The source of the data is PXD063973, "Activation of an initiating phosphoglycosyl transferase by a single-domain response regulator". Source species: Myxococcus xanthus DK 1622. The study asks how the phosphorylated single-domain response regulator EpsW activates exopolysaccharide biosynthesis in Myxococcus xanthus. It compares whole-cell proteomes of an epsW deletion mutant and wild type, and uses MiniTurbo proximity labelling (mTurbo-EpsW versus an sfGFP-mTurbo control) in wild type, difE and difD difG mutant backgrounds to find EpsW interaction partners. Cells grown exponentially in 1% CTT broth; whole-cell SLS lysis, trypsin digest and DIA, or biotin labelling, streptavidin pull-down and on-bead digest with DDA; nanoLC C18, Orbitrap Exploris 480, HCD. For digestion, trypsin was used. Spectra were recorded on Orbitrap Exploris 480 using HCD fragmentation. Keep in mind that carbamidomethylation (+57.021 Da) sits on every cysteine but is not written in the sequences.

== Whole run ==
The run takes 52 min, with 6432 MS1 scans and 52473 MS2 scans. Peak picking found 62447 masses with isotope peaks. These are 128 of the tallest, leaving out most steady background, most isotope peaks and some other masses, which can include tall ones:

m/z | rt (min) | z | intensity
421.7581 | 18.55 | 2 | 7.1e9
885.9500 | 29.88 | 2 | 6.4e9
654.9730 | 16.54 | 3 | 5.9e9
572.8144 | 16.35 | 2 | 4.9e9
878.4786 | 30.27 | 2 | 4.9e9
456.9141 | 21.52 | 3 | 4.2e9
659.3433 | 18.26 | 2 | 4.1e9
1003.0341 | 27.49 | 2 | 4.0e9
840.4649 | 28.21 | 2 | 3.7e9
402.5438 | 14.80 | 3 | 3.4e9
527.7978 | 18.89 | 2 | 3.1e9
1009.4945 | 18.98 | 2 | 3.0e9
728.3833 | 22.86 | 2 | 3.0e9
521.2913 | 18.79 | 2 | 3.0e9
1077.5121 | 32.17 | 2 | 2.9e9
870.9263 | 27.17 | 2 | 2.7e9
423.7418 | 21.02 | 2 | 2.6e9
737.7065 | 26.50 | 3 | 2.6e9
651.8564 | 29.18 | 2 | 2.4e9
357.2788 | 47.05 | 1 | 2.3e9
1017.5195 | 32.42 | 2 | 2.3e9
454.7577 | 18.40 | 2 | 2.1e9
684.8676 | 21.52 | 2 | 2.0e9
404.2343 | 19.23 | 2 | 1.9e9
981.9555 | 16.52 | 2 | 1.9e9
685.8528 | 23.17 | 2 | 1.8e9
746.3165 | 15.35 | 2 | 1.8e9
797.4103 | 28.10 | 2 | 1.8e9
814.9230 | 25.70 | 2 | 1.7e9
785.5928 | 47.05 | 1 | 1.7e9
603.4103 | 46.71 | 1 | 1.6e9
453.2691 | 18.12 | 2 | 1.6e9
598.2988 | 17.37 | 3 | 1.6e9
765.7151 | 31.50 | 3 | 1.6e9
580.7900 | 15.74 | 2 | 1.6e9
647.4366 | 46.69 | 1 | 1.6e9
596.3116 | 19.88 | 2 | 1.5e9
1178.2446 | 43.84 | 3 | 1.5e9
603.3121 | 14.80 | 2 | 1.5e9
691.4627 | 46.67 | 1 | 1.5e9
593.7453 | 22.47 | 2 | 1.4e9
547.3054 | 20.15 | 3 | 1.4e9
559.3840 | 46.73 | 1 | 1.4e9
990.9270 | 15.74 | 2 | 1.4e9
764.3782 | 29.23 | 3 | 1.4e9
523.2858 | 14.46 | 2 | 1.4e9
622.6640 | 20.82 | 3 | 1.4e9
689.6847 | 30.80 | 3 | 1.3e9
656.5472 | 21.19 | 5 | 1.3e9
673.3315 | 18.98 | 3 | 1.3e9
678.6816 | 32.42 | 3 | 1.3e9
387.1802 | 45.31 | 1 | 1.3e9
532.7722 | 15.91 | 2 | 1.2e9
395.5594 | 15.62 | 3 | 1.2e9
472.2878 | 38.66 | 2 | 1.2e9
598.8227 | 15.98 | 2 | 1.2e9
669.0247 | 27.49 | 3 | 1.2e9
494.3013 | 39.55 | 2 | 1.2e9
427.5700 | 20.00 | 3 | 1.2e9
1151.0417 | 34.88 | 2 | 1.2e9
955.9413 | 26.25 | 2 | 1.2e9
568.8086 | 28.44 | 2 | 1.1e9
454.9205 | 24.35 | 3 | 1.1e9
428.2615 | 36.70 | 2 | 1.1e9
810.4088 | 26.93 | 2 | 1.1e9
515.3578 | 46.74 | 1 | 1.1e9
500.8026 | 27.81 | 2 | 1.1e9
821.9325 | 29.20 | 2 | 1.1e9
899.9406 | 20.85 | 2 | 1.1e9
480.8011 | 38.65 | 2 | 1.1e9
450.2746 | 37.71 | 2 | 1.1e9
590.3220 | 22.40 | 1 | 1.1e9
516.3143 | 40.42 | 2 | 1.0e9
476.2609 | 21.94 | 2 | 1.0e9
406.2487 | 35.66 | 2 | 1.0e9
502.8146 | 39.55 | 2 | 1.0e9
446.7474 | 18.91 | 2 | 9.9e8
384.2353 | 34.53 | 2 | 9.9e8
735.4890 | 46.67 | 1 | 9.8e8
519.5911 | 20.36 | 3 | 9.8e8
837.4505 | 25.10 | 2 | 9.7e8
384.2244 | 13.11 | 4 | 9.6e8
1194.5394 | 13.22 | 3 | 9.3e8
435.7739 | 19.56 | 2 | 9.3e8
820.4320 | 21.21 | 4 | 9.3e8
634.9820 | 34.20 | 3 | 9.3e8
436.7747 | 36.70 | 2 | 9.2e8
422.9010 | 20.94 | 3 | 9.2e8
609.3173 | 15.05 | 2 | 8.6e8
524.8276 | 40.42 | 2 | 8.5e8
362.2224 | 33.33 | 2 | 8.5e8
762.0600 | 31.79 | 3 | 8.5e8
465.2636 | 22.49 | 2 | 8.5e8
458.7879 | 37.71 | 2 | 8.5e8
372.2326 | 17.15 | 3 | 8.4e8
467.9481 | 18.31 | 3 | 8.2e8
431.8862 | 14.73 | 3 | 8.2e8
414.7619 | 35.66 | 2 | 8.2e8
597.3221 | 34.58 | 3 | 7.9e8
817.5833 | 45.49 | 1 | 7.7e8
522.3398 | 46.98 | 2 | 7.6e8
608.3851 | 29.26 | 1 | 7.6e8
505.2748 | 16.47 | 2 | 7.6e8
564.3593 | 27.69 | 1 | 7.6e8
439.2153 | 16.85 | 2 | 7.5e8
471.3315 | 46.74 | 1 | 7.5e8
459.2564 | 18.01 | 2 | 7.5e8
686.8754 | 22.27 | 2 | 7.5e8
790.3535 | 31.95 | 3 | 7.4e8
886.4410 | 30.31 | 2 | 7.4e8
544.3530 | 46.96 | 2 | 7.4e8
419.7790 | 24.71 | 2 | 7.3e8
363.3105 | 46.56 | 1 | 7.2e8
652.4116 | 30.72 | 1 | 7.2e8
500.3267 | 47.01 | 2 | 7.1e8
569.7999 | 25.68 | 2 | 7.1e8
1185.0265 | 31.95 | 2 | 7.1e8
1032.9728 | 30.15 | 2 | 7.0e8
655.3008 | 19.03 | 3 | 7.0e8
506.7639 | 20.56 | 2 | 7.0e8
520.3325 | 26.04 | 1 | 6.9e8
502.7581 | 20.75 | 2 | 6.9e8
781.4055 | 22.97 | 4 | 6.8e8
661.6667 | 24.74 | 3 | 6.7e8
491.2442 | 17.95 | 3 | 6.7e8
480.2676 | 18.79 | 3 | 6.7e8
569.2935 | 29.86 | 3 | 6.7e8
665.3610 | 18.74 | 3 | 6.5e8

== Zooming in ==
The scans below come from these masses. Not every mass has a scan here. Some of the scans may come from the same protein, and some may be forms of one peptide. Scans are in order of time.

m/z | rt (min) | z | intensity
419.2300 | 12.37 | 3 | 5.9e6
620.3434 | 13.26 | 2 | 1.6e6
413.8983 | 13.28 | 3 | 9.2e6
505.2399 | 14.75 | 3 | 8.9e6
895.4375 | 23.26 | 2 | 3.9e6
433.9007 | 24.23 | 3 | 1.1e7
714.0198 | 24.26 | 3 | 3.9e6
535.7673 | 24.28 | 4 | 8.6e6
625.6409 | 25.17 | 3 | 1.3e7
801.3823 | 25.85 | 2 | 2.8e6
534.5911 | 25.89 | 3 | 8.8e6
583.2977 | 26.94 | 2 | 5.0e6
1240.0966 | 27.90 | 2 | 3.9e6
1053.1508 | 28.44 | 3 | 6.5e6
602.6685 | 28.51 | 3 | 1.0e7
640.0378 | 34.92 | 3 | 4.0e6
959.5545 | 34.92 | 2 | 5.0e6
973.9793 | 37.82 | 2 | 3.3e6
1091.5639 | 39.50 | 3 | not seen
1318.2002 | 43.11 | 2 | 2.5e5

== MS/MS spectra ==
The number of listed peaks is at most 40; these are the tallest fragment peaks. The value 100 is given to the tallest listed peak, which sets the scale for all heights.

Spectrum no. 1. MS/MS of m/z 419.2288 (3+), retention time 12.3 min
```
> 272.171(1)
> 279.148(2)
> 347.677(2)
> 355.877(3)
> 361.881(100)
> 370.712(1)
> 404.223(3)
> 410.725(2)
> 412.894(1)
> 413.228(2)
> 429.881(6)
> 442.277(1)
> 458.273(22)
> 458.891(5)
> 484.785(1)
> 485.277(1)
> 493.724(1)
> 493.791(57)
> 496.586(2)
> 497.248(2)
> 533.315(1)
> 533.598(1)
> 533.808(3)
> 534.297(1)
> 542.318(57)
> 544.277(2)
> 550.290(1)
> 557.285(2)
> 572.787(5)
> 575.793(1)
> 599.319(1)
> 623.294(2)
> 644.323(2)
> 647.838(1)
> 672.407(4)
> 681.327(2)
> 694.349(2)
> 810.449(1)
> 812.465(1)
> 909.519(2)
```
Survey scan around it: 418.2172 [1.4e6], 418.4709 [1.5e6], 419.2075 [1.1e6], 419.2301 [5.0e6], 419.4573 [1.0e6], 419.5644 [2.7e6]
Putative IDs:
  GDPASRPSTLVR, 90%
Ion assignments:
y10+++	361.88
precursor-H2O+++	413.23
y8++	458.27
y9-H2O++	484.79
y9-NH3++	485.28
y9++	493.79
y10-H2O++	533.32
y10-NH3++	533.81
y10++	542.32
y6	672.41
b7	681.33

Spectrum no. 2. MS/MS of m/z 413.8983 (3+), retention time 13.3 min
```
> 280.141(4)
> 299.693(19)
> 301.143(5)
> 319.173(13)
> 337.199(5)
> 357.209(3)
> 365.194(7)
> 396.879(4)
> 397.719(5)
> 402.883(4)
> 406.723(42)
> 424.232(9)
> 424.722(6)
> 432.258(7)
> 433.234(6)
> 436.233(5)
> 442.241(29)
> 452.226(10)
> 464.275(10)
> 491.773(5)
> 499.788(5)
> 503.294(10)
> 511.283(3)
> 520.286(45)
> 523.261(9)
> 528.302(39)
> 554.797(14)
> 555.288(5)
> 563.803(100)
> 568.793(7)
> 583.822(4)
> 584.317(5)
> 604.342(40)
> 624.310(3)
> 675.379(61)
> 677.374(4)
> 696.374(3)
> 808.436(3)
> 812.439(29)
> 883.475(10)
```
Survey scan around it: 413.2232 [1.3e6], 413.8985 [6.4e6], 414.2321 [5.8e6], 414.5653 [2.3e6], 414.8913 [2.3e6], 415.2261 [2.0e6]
Putative IDs:
  LSGVAHATAIGSR, 99%
Ion assignments:
internal AHA	280.14
y3	319.17
b4	357.21
internal GVAH	365.19
y8-H2O++	397.72
y8++	406.72
y4	432.26
y9-H2O++	433.23
y9++	442.24
y10++	491.77
y5	503.29
y11-H2O++	511.28
y11++	520.29
y12-H2O++	554.80
y12-NH3++	555.29
y12++	563.80
y6	604.34
y7	675.38
b9	808.44
y8	812.44
y9	883.48

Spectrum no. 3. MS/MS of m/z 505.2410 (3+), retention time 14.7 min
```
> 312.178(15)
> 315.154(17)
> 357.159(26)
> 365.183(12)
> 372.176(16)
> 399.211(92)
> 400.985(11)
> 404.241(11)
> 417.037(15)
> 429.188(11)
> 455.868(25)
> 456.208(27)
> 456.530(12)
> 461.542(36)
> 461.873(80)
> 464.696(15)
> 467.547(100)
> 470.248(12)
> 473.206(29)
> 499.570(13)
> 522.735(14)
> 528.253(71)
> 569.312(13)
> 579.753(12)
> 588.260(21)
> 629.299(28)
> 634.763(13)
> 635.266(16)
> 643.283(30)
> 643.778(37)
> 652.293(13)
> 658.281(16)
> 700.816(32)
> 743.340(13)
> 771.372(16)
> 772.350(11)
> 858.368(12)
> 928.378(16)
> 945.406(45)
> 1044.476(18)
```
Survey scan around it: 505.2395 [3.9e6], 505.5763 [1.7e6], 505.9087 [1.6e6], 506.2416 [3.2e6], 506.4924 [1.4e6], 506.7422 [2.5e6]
Putative IDs:
  LPQMVSDNTESHR, 99%
Ion assignments:
y2	312.18
y5++	315.15
internal PQM	357.16
y6++	372.18
y3	399.21
y8-NH3++	464.70
y12+++	467.55
b4	470.25
y8++	473.21
precursor-NH3+++	499.57
y9++	522.74
y4	528.25
b5	569.31
y10-NH3++	579.75
y10++	588.26
y5	629.30
y11-H2O++	643.28
y11-NH3++	643.78
y11++	652.29
y12++	700.82
y6	743.34
b7	771.37
y7	858.37
y8-NH3	928.38
y8	945.41
y9	1044.48

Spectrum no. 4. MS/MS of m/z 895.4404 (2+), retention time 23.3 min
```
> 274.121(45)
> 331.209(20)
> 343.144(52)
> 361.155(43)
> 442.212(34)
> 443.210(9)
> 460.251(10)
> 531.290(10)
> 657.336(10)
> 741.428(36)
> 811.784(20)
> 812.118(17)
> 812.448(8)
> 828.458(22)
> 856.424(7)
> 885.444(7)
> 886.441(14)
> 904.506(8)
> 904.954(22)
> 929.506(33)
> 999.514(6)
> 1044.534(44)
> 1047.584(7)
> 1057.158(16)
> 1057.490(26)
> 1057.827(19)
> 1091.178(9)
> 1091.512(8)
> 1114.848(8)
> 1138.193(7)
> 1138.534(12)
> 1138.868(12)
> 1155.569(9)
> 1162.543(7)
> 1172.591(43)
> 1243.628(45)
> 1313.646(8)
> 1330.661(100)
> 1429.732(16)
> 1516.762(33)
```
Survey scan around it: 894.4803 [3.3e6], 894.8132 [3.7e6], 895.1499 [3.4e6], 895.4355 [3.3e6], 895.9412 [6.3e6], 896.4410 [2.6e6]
Putative IDs:
  CLSVSAQDTSPLAEGVR, 99%
Ion assignments:
b2	274.12
y3	331.21
b3-H2O	343.14
b3	361.16
b4-H2O	442.21
y4	460.25
y5	531.29
y7	741.43
y8	828.46
precursor-H2O++	886.44
y9	929.51
y10	1044.53
y11-NH3	1155.57
y11	1172.59
y12	1243.63
y13-NH3	1313.65
y13	1330.66
y14	1429.73
y15	1516.76

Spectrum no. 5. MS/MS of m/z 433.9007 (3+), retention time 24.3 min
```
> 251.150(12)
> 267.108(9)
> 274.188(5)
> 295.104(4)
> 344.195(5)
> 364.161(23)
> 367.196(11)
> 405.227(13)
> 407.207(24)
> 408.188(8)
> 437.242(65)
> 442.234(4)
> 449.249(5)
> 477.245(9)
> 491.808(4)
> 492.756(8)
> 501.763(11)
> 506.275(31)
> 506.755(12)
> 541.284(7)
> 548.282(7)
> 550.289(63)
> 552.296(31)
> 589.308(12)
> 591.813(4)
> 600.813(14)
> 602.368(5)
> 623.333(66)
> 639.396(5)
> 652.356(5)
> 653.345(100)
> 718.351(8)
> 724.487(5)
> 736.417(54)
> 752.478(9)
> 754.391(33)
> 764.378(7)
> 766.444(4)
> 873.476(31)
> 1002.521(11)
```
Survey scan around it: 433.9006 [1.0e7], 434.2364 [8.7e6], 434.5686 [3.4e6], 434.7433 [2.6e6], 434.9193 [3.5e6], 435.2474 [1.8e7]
Putative IDs:
  VTPEHLAFMVR, 99%
Ion assignments:
internal HL	251.15
internal EH	267.11
y2	274.19
internal PEH	364.16
y9+++	367.20
y3	405.23
y7++	437.24
internal PEHL	477.25
y8-H2O++	492.76
y8++	501.76
y9-H2O++	541.28
internal PEHLA	548.28
y9++	550.29
y4	552.30
y10-H2O++	591.81
y10++	600.81
y5	623.33
y6	736.42
y7	873.48
y8	1002.52

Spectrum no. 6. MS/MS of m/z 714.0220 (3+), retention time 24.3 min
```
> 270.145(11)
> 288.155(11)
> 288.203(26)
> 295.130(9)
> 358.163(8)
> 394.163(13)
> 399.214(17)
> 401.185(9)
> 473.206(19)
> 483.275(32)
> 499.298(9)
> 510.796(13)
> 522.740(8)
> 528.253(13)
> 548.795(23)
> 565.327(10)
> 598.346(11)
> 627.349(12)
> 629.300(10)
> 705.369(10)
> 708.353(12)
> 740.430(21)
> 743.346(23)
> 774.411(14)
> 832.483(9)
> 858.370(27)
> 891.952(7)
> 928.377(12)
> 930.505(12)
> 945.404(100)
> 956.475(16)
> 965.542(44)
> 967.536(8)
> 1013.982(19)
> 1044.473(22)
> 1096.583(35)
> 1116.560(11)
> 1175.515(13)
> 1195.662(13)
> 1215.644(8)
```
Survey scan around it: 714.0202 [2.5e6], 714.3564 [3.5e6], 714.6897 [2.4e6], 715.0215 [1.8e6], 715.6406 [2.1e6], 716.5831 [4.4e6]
Relative to scan 3, this peptide measures about 626.34 Da heavier. Recurring here: that scan's y4, y5, y6, y7, y8, y8++, y9 and y9++. Moved by the same mass, divided by the ion's charge: scan 3's b4 to 1096.58 (b9 here), b5 to 1195.66 (b10 here), y12++ to 1013.98 (y17++ here).
Putative IDs:
  LDELRLPQMVSDNTESHR, 99%
Ion assignments:
b3	358.16
y3	399.21
y8++	473.21
b8++	483.28
y9++	522.74
y4	528.25
b9++	548.80
b5	627.35
y5	629.30
precursor-NH3+++	708.35
b6	740.43
y6	743.35
y7	858.37
y15++	891.95
y8-NH3	928.38
y8	945.40
y16++	956.48
b8	965.54
y17++	1013.98
y9	1044.47
b9	1096.58
y10	1175.52
b10	1195.66

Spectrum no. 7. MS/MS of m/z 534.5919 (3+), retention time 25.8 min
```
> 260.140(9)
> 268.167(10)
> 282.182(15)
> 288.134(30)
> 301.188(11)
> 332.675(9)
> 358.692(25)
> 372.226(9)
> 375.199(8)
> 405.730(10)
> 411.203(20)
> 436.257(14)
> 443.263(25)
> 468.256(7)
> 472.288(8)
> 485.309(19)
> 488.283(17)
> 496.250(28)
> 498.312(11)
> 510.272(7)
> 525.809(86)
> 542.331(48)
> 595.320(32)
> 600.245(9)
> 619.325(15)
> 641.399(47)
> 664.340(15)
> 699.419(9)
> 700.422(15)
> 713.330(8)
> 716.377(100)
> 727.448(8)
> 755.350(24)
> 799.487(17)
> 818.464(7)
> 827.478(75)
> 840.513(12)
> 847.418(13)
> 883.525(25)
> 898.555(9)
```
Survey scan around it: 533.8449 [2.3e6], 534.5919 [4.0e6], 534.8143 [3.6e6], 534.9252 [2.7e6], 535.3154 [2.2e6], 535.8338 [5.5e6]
Putative IDs:
  HTSGIVCMPMLAER, 99%
Ion assignments:
y6++	358.69
y3	375.20
a5	468.26
y4	488.28
b5	496.25
b6	595.32
y5	619.33
y6	716.38
b7	755.35
y7	847.42
Further peaks fit a co-eluting peptide: QLWVVAAGPK (2+, m/z 534.81): y3 301.19, y4 372.23, y5 443.26, y6 542.33, y7 641.40, y8 827.48

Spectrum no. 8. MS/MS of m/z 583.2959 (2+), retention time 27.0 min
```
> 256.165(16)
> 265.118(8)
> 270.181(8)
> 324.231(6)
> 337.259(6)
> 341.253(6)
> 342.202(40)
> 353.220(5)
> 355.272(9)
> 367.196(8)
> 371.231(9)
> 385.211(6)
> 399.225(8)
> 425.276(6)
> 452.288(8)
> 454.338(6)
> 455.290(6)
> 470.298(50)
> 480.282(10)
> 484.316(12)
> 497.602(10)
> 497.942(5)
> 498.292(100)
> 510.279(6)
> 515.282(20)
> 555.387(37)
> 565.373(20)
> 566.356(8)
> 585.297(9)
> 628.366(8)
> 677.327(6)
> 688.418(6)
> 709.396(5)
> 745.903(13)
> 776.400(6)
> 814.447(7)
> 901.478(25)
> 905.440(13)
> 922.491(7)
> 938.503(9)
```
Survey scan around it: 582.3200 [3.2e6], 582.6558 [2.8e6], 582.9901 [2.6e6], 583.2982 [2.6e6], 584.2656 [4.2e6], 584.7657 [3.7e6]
Putative IDs:
  TYSWLPDGVK, 80%
Ion assignments:
b2	265.12
y5	515.28
y6	628.37
y7	814.45
y8	901.48

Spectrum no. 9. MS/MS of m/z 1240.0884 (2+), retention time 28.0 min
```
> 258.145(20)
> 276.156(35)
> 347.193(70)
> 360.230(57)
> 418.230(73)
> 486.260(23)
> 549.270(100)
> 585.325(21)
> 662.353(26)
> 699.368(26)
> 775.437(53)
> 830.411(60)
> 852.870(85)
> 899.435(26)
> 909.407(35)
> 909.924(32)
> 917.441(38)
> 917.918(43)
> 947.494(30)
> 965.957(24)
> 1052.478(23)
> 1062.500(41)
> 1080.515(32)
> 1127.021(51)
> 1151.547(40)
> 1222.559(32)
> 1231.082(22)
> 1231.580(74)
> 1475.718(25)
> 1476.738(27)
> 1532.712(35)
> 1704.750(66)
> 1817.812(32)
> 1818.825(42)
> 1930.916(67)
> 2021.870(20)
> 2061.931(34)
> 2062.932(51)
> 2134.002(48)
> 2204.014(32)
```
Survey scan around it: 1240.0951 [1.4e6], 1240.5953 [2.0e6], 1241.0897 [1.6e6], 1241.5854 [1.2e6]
Putative IDs:
  FVIVADDEDRENEGDLIMAAEK, 90%
Ion assignments:
y2-H2O	258.15
y2	276.16
y3	347.19
b3	360.23
y4	418.23
y5	549.27
y6	662.35
y7	775.44
b15++	852.87
b16++	909.41
y16++	917.92
y9	947.49
b17++	965.96
precursor-H2O++	1231.08
precursor-NH3++	1231.58
y13	1475.72
b15	1704.75
b16	1817.81
b16 isotope	1818.83
b17	1930.92
b18	2061.93
b18 isotope	2062.93
b20	2204.01

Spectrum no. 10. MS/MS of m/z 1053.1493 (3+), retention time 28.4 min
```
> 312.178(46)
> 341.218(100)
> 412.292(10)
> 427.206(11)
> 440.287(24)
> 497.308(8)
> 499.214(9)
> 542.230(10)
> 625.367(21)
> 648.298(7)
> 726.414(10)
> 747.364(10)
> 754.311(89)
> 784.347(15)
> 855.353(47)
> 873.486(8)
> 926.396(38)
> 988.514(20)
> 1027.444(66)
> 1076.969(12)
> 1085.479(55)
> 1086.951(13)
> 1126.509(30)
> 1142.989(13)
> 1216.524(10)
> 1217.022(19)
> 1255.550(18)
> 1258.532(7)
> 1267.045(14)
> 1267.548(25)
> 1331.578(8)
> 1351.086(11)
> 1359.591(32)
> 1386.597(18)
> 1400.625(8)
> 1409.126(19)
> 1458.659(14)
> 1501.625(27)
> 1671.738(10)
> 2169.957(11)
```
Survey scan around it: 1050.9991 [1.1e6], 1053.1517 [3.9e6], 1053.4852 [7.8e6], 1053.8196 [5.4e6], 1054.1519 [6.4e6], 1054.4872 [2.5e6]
Putative IDs:
  LQVVGQTFDPNTADAVDMEVTATPDDDHR, 99%
Ion assignments:
y2	312.18
b3	341.22
a4	412.29
y3	427.21
b4	440.29
b5	497.31
internal PNTAD	499.21
y4	542.23
b6	625.37
b7	726.41
y6	754.31
y7	855.35
b8	873.49
y8	926.40
b9	988.51
y9	1027.44
y20-NH3++	1076.97
y20++	1085.48
y10	1126.51
y21++	1142.99
y22++	1216.52
y22++ isotope	1217.02
y11	1255.55
y23-NH3++	1258.53
y23++	1267.05
y23++ isotope	1267.55
y25-NH3++	1351.09
y25++	1359.59
y12	1386.60
y26-NH3++	1400.63
y26++	1409.13
y27++	1458.66
y13	1501.63
y15	1671.74
y20	2169.96

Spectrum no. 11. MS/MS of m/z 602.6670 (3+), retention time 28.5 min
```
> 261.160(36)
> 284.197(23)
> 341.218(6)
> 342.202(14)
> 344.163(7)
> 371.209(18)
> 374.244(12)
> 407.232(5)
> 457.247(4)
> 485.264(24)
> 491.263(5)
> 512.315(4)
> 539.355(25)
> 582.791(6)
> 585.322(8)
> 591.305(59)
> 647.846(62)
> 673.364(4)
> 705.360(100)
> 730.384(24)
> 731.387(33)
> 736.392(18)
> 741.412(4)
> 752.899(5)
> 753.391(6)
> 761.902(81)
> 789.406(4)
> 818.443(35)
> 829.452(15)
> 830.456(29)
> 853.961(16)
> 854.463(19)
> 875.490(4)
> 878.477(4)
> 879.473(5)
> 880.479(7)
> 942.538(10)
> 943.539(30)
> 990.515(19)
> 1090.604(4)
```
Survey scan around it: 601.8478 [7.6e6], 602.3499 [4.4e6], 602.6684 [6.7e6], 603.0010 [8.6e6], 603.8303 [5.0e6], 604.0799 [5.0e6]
Putative IDs:
  VAIIDIPDLDRPQNAR, 99%
Ion assignments:
b3	284.20
internal IID	342.20
y6++	371.21
y8++	485.26
y10-NH3++	582.79
y10++	591.31
y11++	647.85
y12++	705.36
y6	741.41
y13-H2O++	752.90
y13-NH3++	753.39
y13++	761.90
y14++	818.44
y15++	853.96
y15++ isotope	854.46
Further peaks fit a co-eluting peptide: LFLVEGQLGAR (2+, m/z 601.85): b2 261.16, b3 374.24, y7 730.38, y8 829.45, y9 942.54

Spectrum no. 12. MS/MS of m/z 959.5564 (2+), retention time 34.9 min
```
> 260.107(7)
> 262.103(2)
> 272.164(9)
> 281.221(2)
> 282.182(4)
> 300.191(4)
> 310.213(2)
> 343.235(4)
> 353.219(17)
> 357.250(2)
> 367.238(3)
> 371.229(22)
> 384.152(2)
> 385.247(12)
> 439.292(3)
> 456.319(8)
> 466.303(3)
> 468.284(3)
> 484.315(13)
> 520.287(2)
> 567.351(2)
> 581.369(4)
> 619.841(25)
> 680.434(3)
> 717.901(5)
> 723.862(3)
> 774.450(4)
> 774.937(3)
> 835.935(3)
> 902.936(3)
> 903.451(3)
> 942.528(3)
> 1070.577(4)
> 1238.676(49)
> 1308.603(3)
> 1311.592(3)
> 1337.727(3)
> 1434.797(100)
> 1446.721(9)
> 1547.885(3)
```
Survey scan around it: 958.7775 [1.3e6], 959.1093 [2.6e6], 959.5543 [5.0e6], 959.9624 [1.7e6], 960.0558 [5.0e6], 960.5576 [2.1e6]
Putative IDs:
  IVSALPVPAGASELEVIPR, 90%
Ion assignments:
b3-H2O	282.18
b3	300.19
internal LPV	310.21
a4	343.24
b4-H2O	353.22
b4	371.23
a5	456.32
b5-H2O	466.30
b5	484.32
b6	581.37
y12++	619.84
b7	680.43
y14++	717.90
y15++	774.45
y8	942.53
y10	1070.58
y12	1238.68
y13	1337.73
b15	1434.80
y15	1547.89

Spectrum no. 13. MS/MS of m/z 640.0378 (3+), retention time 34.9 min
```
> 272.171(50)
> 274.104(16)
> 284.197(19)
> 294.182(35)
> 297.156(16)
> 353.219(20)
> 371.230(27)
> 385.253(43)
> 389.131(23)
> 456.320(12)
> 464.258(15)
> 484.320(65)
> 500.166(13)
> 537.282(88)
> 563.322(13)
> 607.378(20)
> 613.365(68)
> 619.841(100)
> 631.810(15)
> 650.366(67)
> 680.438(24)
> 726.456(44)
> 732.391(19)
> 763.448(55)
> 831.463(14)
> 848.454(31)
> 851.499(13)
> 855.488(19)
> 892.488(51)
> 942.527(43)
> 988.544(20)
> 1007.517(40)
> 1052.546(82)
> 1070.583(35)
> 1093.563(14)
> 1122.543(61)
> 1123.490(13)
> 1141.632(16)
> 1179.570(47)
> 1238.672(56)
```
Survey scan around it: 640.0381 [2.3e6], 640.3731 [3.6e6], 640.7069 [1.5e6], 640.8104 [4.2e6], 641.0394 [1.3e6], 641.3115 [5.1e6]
Same neutral mass as scan 12, in a different charge state and at about the same time. The peaks in common include scan 12's b4, b5, b7, y8, y10, y12 and y12++.
Putative IDs:
  IVSALPVPAGASELEVIPR, 99%
Ion assignments:
y2	272.17
internal PAGA	297.16
b4-H2O	353.22
b4	371.23
y3	385.25
a5	456.32
b5	484.32
y5	613.37
y12++	619.84
b7	680.44
y6	726.46
y7	855.49
y8	942.53
y10	1070.58
y11	1141.63
y12	1238.67
Further peaks fit a co-eluting peptide: TGNDELLGWFK (2+, m/z 640.32): y2 294.18, y4 537.28, y5 650.37, y6 763.45, y7 892.49, y8 1007.52

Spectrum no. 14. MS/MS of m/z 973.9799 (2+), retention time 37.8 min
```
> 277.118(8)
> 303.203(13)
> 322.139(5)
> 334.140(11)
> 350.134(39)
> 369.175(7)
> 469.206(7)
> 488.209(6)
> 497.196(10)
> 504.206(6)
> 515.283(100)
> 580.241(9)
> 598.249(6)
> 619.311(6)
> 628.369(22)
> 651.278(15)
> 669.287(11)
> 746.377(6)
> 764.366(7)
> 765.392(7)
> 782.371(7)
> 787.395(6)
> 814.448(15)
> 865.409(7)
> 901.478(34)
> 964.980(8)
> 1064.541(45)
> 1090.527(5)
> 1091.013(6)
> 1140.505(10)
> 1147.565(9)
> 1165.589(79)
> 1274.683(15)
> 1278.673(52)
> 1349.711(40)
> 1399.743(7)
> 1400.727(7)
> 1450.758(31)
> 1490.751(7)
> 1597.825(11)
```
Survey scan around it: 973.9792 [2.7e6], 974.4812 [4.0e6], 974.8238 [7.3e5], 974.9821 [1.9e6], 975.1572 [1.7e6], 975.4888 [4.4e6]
Putative IDs:
  YGEFTALTYSWLPDGVK, 99%
Ion assignments:
internal EF	277.12
y3	303.20
a3	322.14
internal GEF	334.14
b3	350.13
internal PDGV	369.18
y5	515.28
b5-H2O	580.24
b5	598.25
y6	628.37
b6-H2O	651.28
b6	669.29
b7-H2O	764.37
b7	782.37
y7	814.45
b8-H2O	865.41
y8	901.48
precursor-H2O++	964.98
y9	1064.54
y10	1165.59
y11	1278.67
y12	1349.71
y13	1450.76
y14	1597.83

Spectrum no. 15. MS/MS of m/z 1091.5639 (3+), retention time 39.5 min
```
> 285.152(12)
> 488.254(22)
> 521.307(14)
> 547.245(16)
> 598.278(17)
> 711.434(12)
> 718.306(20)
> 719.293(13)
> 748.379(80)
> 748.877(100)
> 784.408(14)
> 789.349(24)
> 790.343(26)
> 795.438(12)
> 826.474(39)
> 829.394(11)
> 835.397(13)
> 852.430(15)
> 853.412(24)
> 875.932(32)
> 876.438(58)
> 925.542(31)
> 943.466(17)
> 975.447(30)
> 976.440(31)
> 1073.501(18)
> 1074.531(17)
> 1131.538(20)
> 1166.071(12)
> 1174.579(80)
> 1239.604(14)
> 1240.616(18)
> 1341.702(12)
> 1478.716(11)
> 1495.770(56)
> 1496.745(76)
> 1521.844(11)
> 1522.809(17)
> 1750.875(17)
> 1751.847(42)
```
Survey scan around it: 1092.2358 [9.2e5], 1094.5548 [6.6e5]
Putative IDs:
  VNALSLLDVPGASN[Deamidated]GLPSAPGPLGVSVAGNGEDAR, 90%
Ion assignments:
b3	285.15
internal PGPLGV	521.31
y5	547.25
b7	711.43
y7	718.31
y16++	748.38
y16++ isotope	748.88
y8	789.35
b8	826.47
y19++	875.93
y19++ isotope	876.44
b9	925.54
y10	975.45
y11	1074.53
y12	1131.54
y26-NH3++	1166.07
y26++	1174.58
y14	1341.70
y16-NH3	1478.72
y16	1495.77
b16	1522.81
y19	1750.88

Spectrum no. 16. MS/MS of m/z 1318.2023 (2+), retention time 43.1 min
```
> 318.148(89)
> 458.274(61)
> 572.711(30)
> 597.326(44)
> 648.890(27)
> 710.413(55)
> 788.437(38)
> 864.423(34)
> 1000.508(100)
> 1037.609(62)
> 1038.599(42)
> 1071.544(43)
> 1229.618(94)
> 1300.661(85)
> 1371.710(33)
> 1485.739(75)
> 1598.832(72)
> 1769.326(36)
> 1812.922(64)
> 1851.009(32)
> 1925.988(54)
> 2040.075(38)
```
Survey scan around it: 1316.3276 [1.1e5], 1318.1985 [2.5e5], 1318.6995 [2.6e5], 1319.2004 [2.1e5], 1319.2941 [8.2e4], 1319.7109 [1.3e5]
Putative IDs:
  GPDTLLILDVLNAAGTAPDAGTTPSVR, 90%
Ion assignments:
y4	458.27
b6	597.33
b7	710.41
y8	788.44
y10	1000.51
b10	1037.61
y11	1071.54
y13	1229.62
y14	1300.66
y15	1371.71
y16	1485.74
y17	1598.83
y19	1812.92
y20	1925.99

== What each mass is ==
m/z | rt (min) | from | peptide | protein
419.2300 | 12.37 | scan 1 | GDPASRPSTLVR | ribBA
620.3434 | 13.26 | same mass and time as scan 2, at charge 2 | LSGVAHATAIGSR | Lipoprotein (Q1D7R8)
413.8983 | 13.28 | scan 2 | LSGVAHATAIGSR | Lipoprotein (Q1D7R8)
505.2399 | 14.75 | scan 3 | LPQMVSDNTESHR | ribBA
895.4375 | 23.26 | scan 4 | CLSVSAQDTSPLAEGVR | grpE
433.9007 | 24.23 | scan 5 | VTPEHLAFMVR | ribBA
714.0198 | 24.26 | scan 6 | LDELRLPQMVSDNTESHR | ribBA
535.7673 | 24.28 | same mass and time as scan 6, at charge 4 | LDELRLPQMVSDNTESHR | ribBA
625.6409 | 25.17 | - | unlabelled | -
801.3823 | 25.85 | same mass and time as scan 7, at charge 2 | HTSGIVCMPMLAER | ribBA
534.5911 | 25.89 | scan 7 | HTSGIVCMPMLAER | ribBA
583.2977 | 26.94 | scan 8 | TYSWLPDGVK (uncertain) | ribBA, if the peptide is right
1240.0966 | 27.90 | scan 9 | FVIVADDEDRENEGDLIMAAEK | ribBA
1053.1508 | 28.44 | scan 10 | LQVVGQTFDPNTADAVDMEVTATPDDDHR | grpE
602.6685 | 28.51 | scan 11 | VAIIDIPDLDRPQNAR | Lipoprotein (Q1D7R8)
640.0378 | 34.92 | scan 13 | IVSALPVPAGASELEVIPR | Lipoprotein (Q1D7R8)
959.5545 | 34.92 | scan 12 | IVSALPVPAGASELEVIPR | Lipoprotein (Q1D7R8)
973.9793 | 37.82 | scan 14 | YGEFTALTYSWLPDGVK | ribBA
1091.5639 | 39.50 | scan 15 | VNALSLLDVPGASN[Deamidated]GLPSAPGPLGVSVAGNGEDAR | Lipoprotein (Q1D7R8)
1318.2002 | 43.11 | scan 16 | GPDTLLILDVLNAAGTAPDAGTTPSVR | Lipoprotein (Q1D7R8)

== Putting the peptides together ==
- Scans 1, 3, 5, 6, 7, 9 and 14: 7 peptides of 3,4-dihydroxy-2-butanone 4-phosphate synthase (ribBA, Q1D6W6). These scans cover residues 22-86, 223-239 and 246-257 of its 373 residues. Scan 8 may belong here too.
- Scans 2, 11, 12, 13, 15 and 16: 5 peptides of Lipoprotein (MXAN_3102, Q1D7R8). These scans cover residues 206-240, 291-303, 384-429 and 498-513 of its 538 residues.
- Scans 4 and 10: 2 peptides of Protein GrpE (grpE, Q1D4B8). These scans cover residues 115-131 and 149-177 of its 209 residues.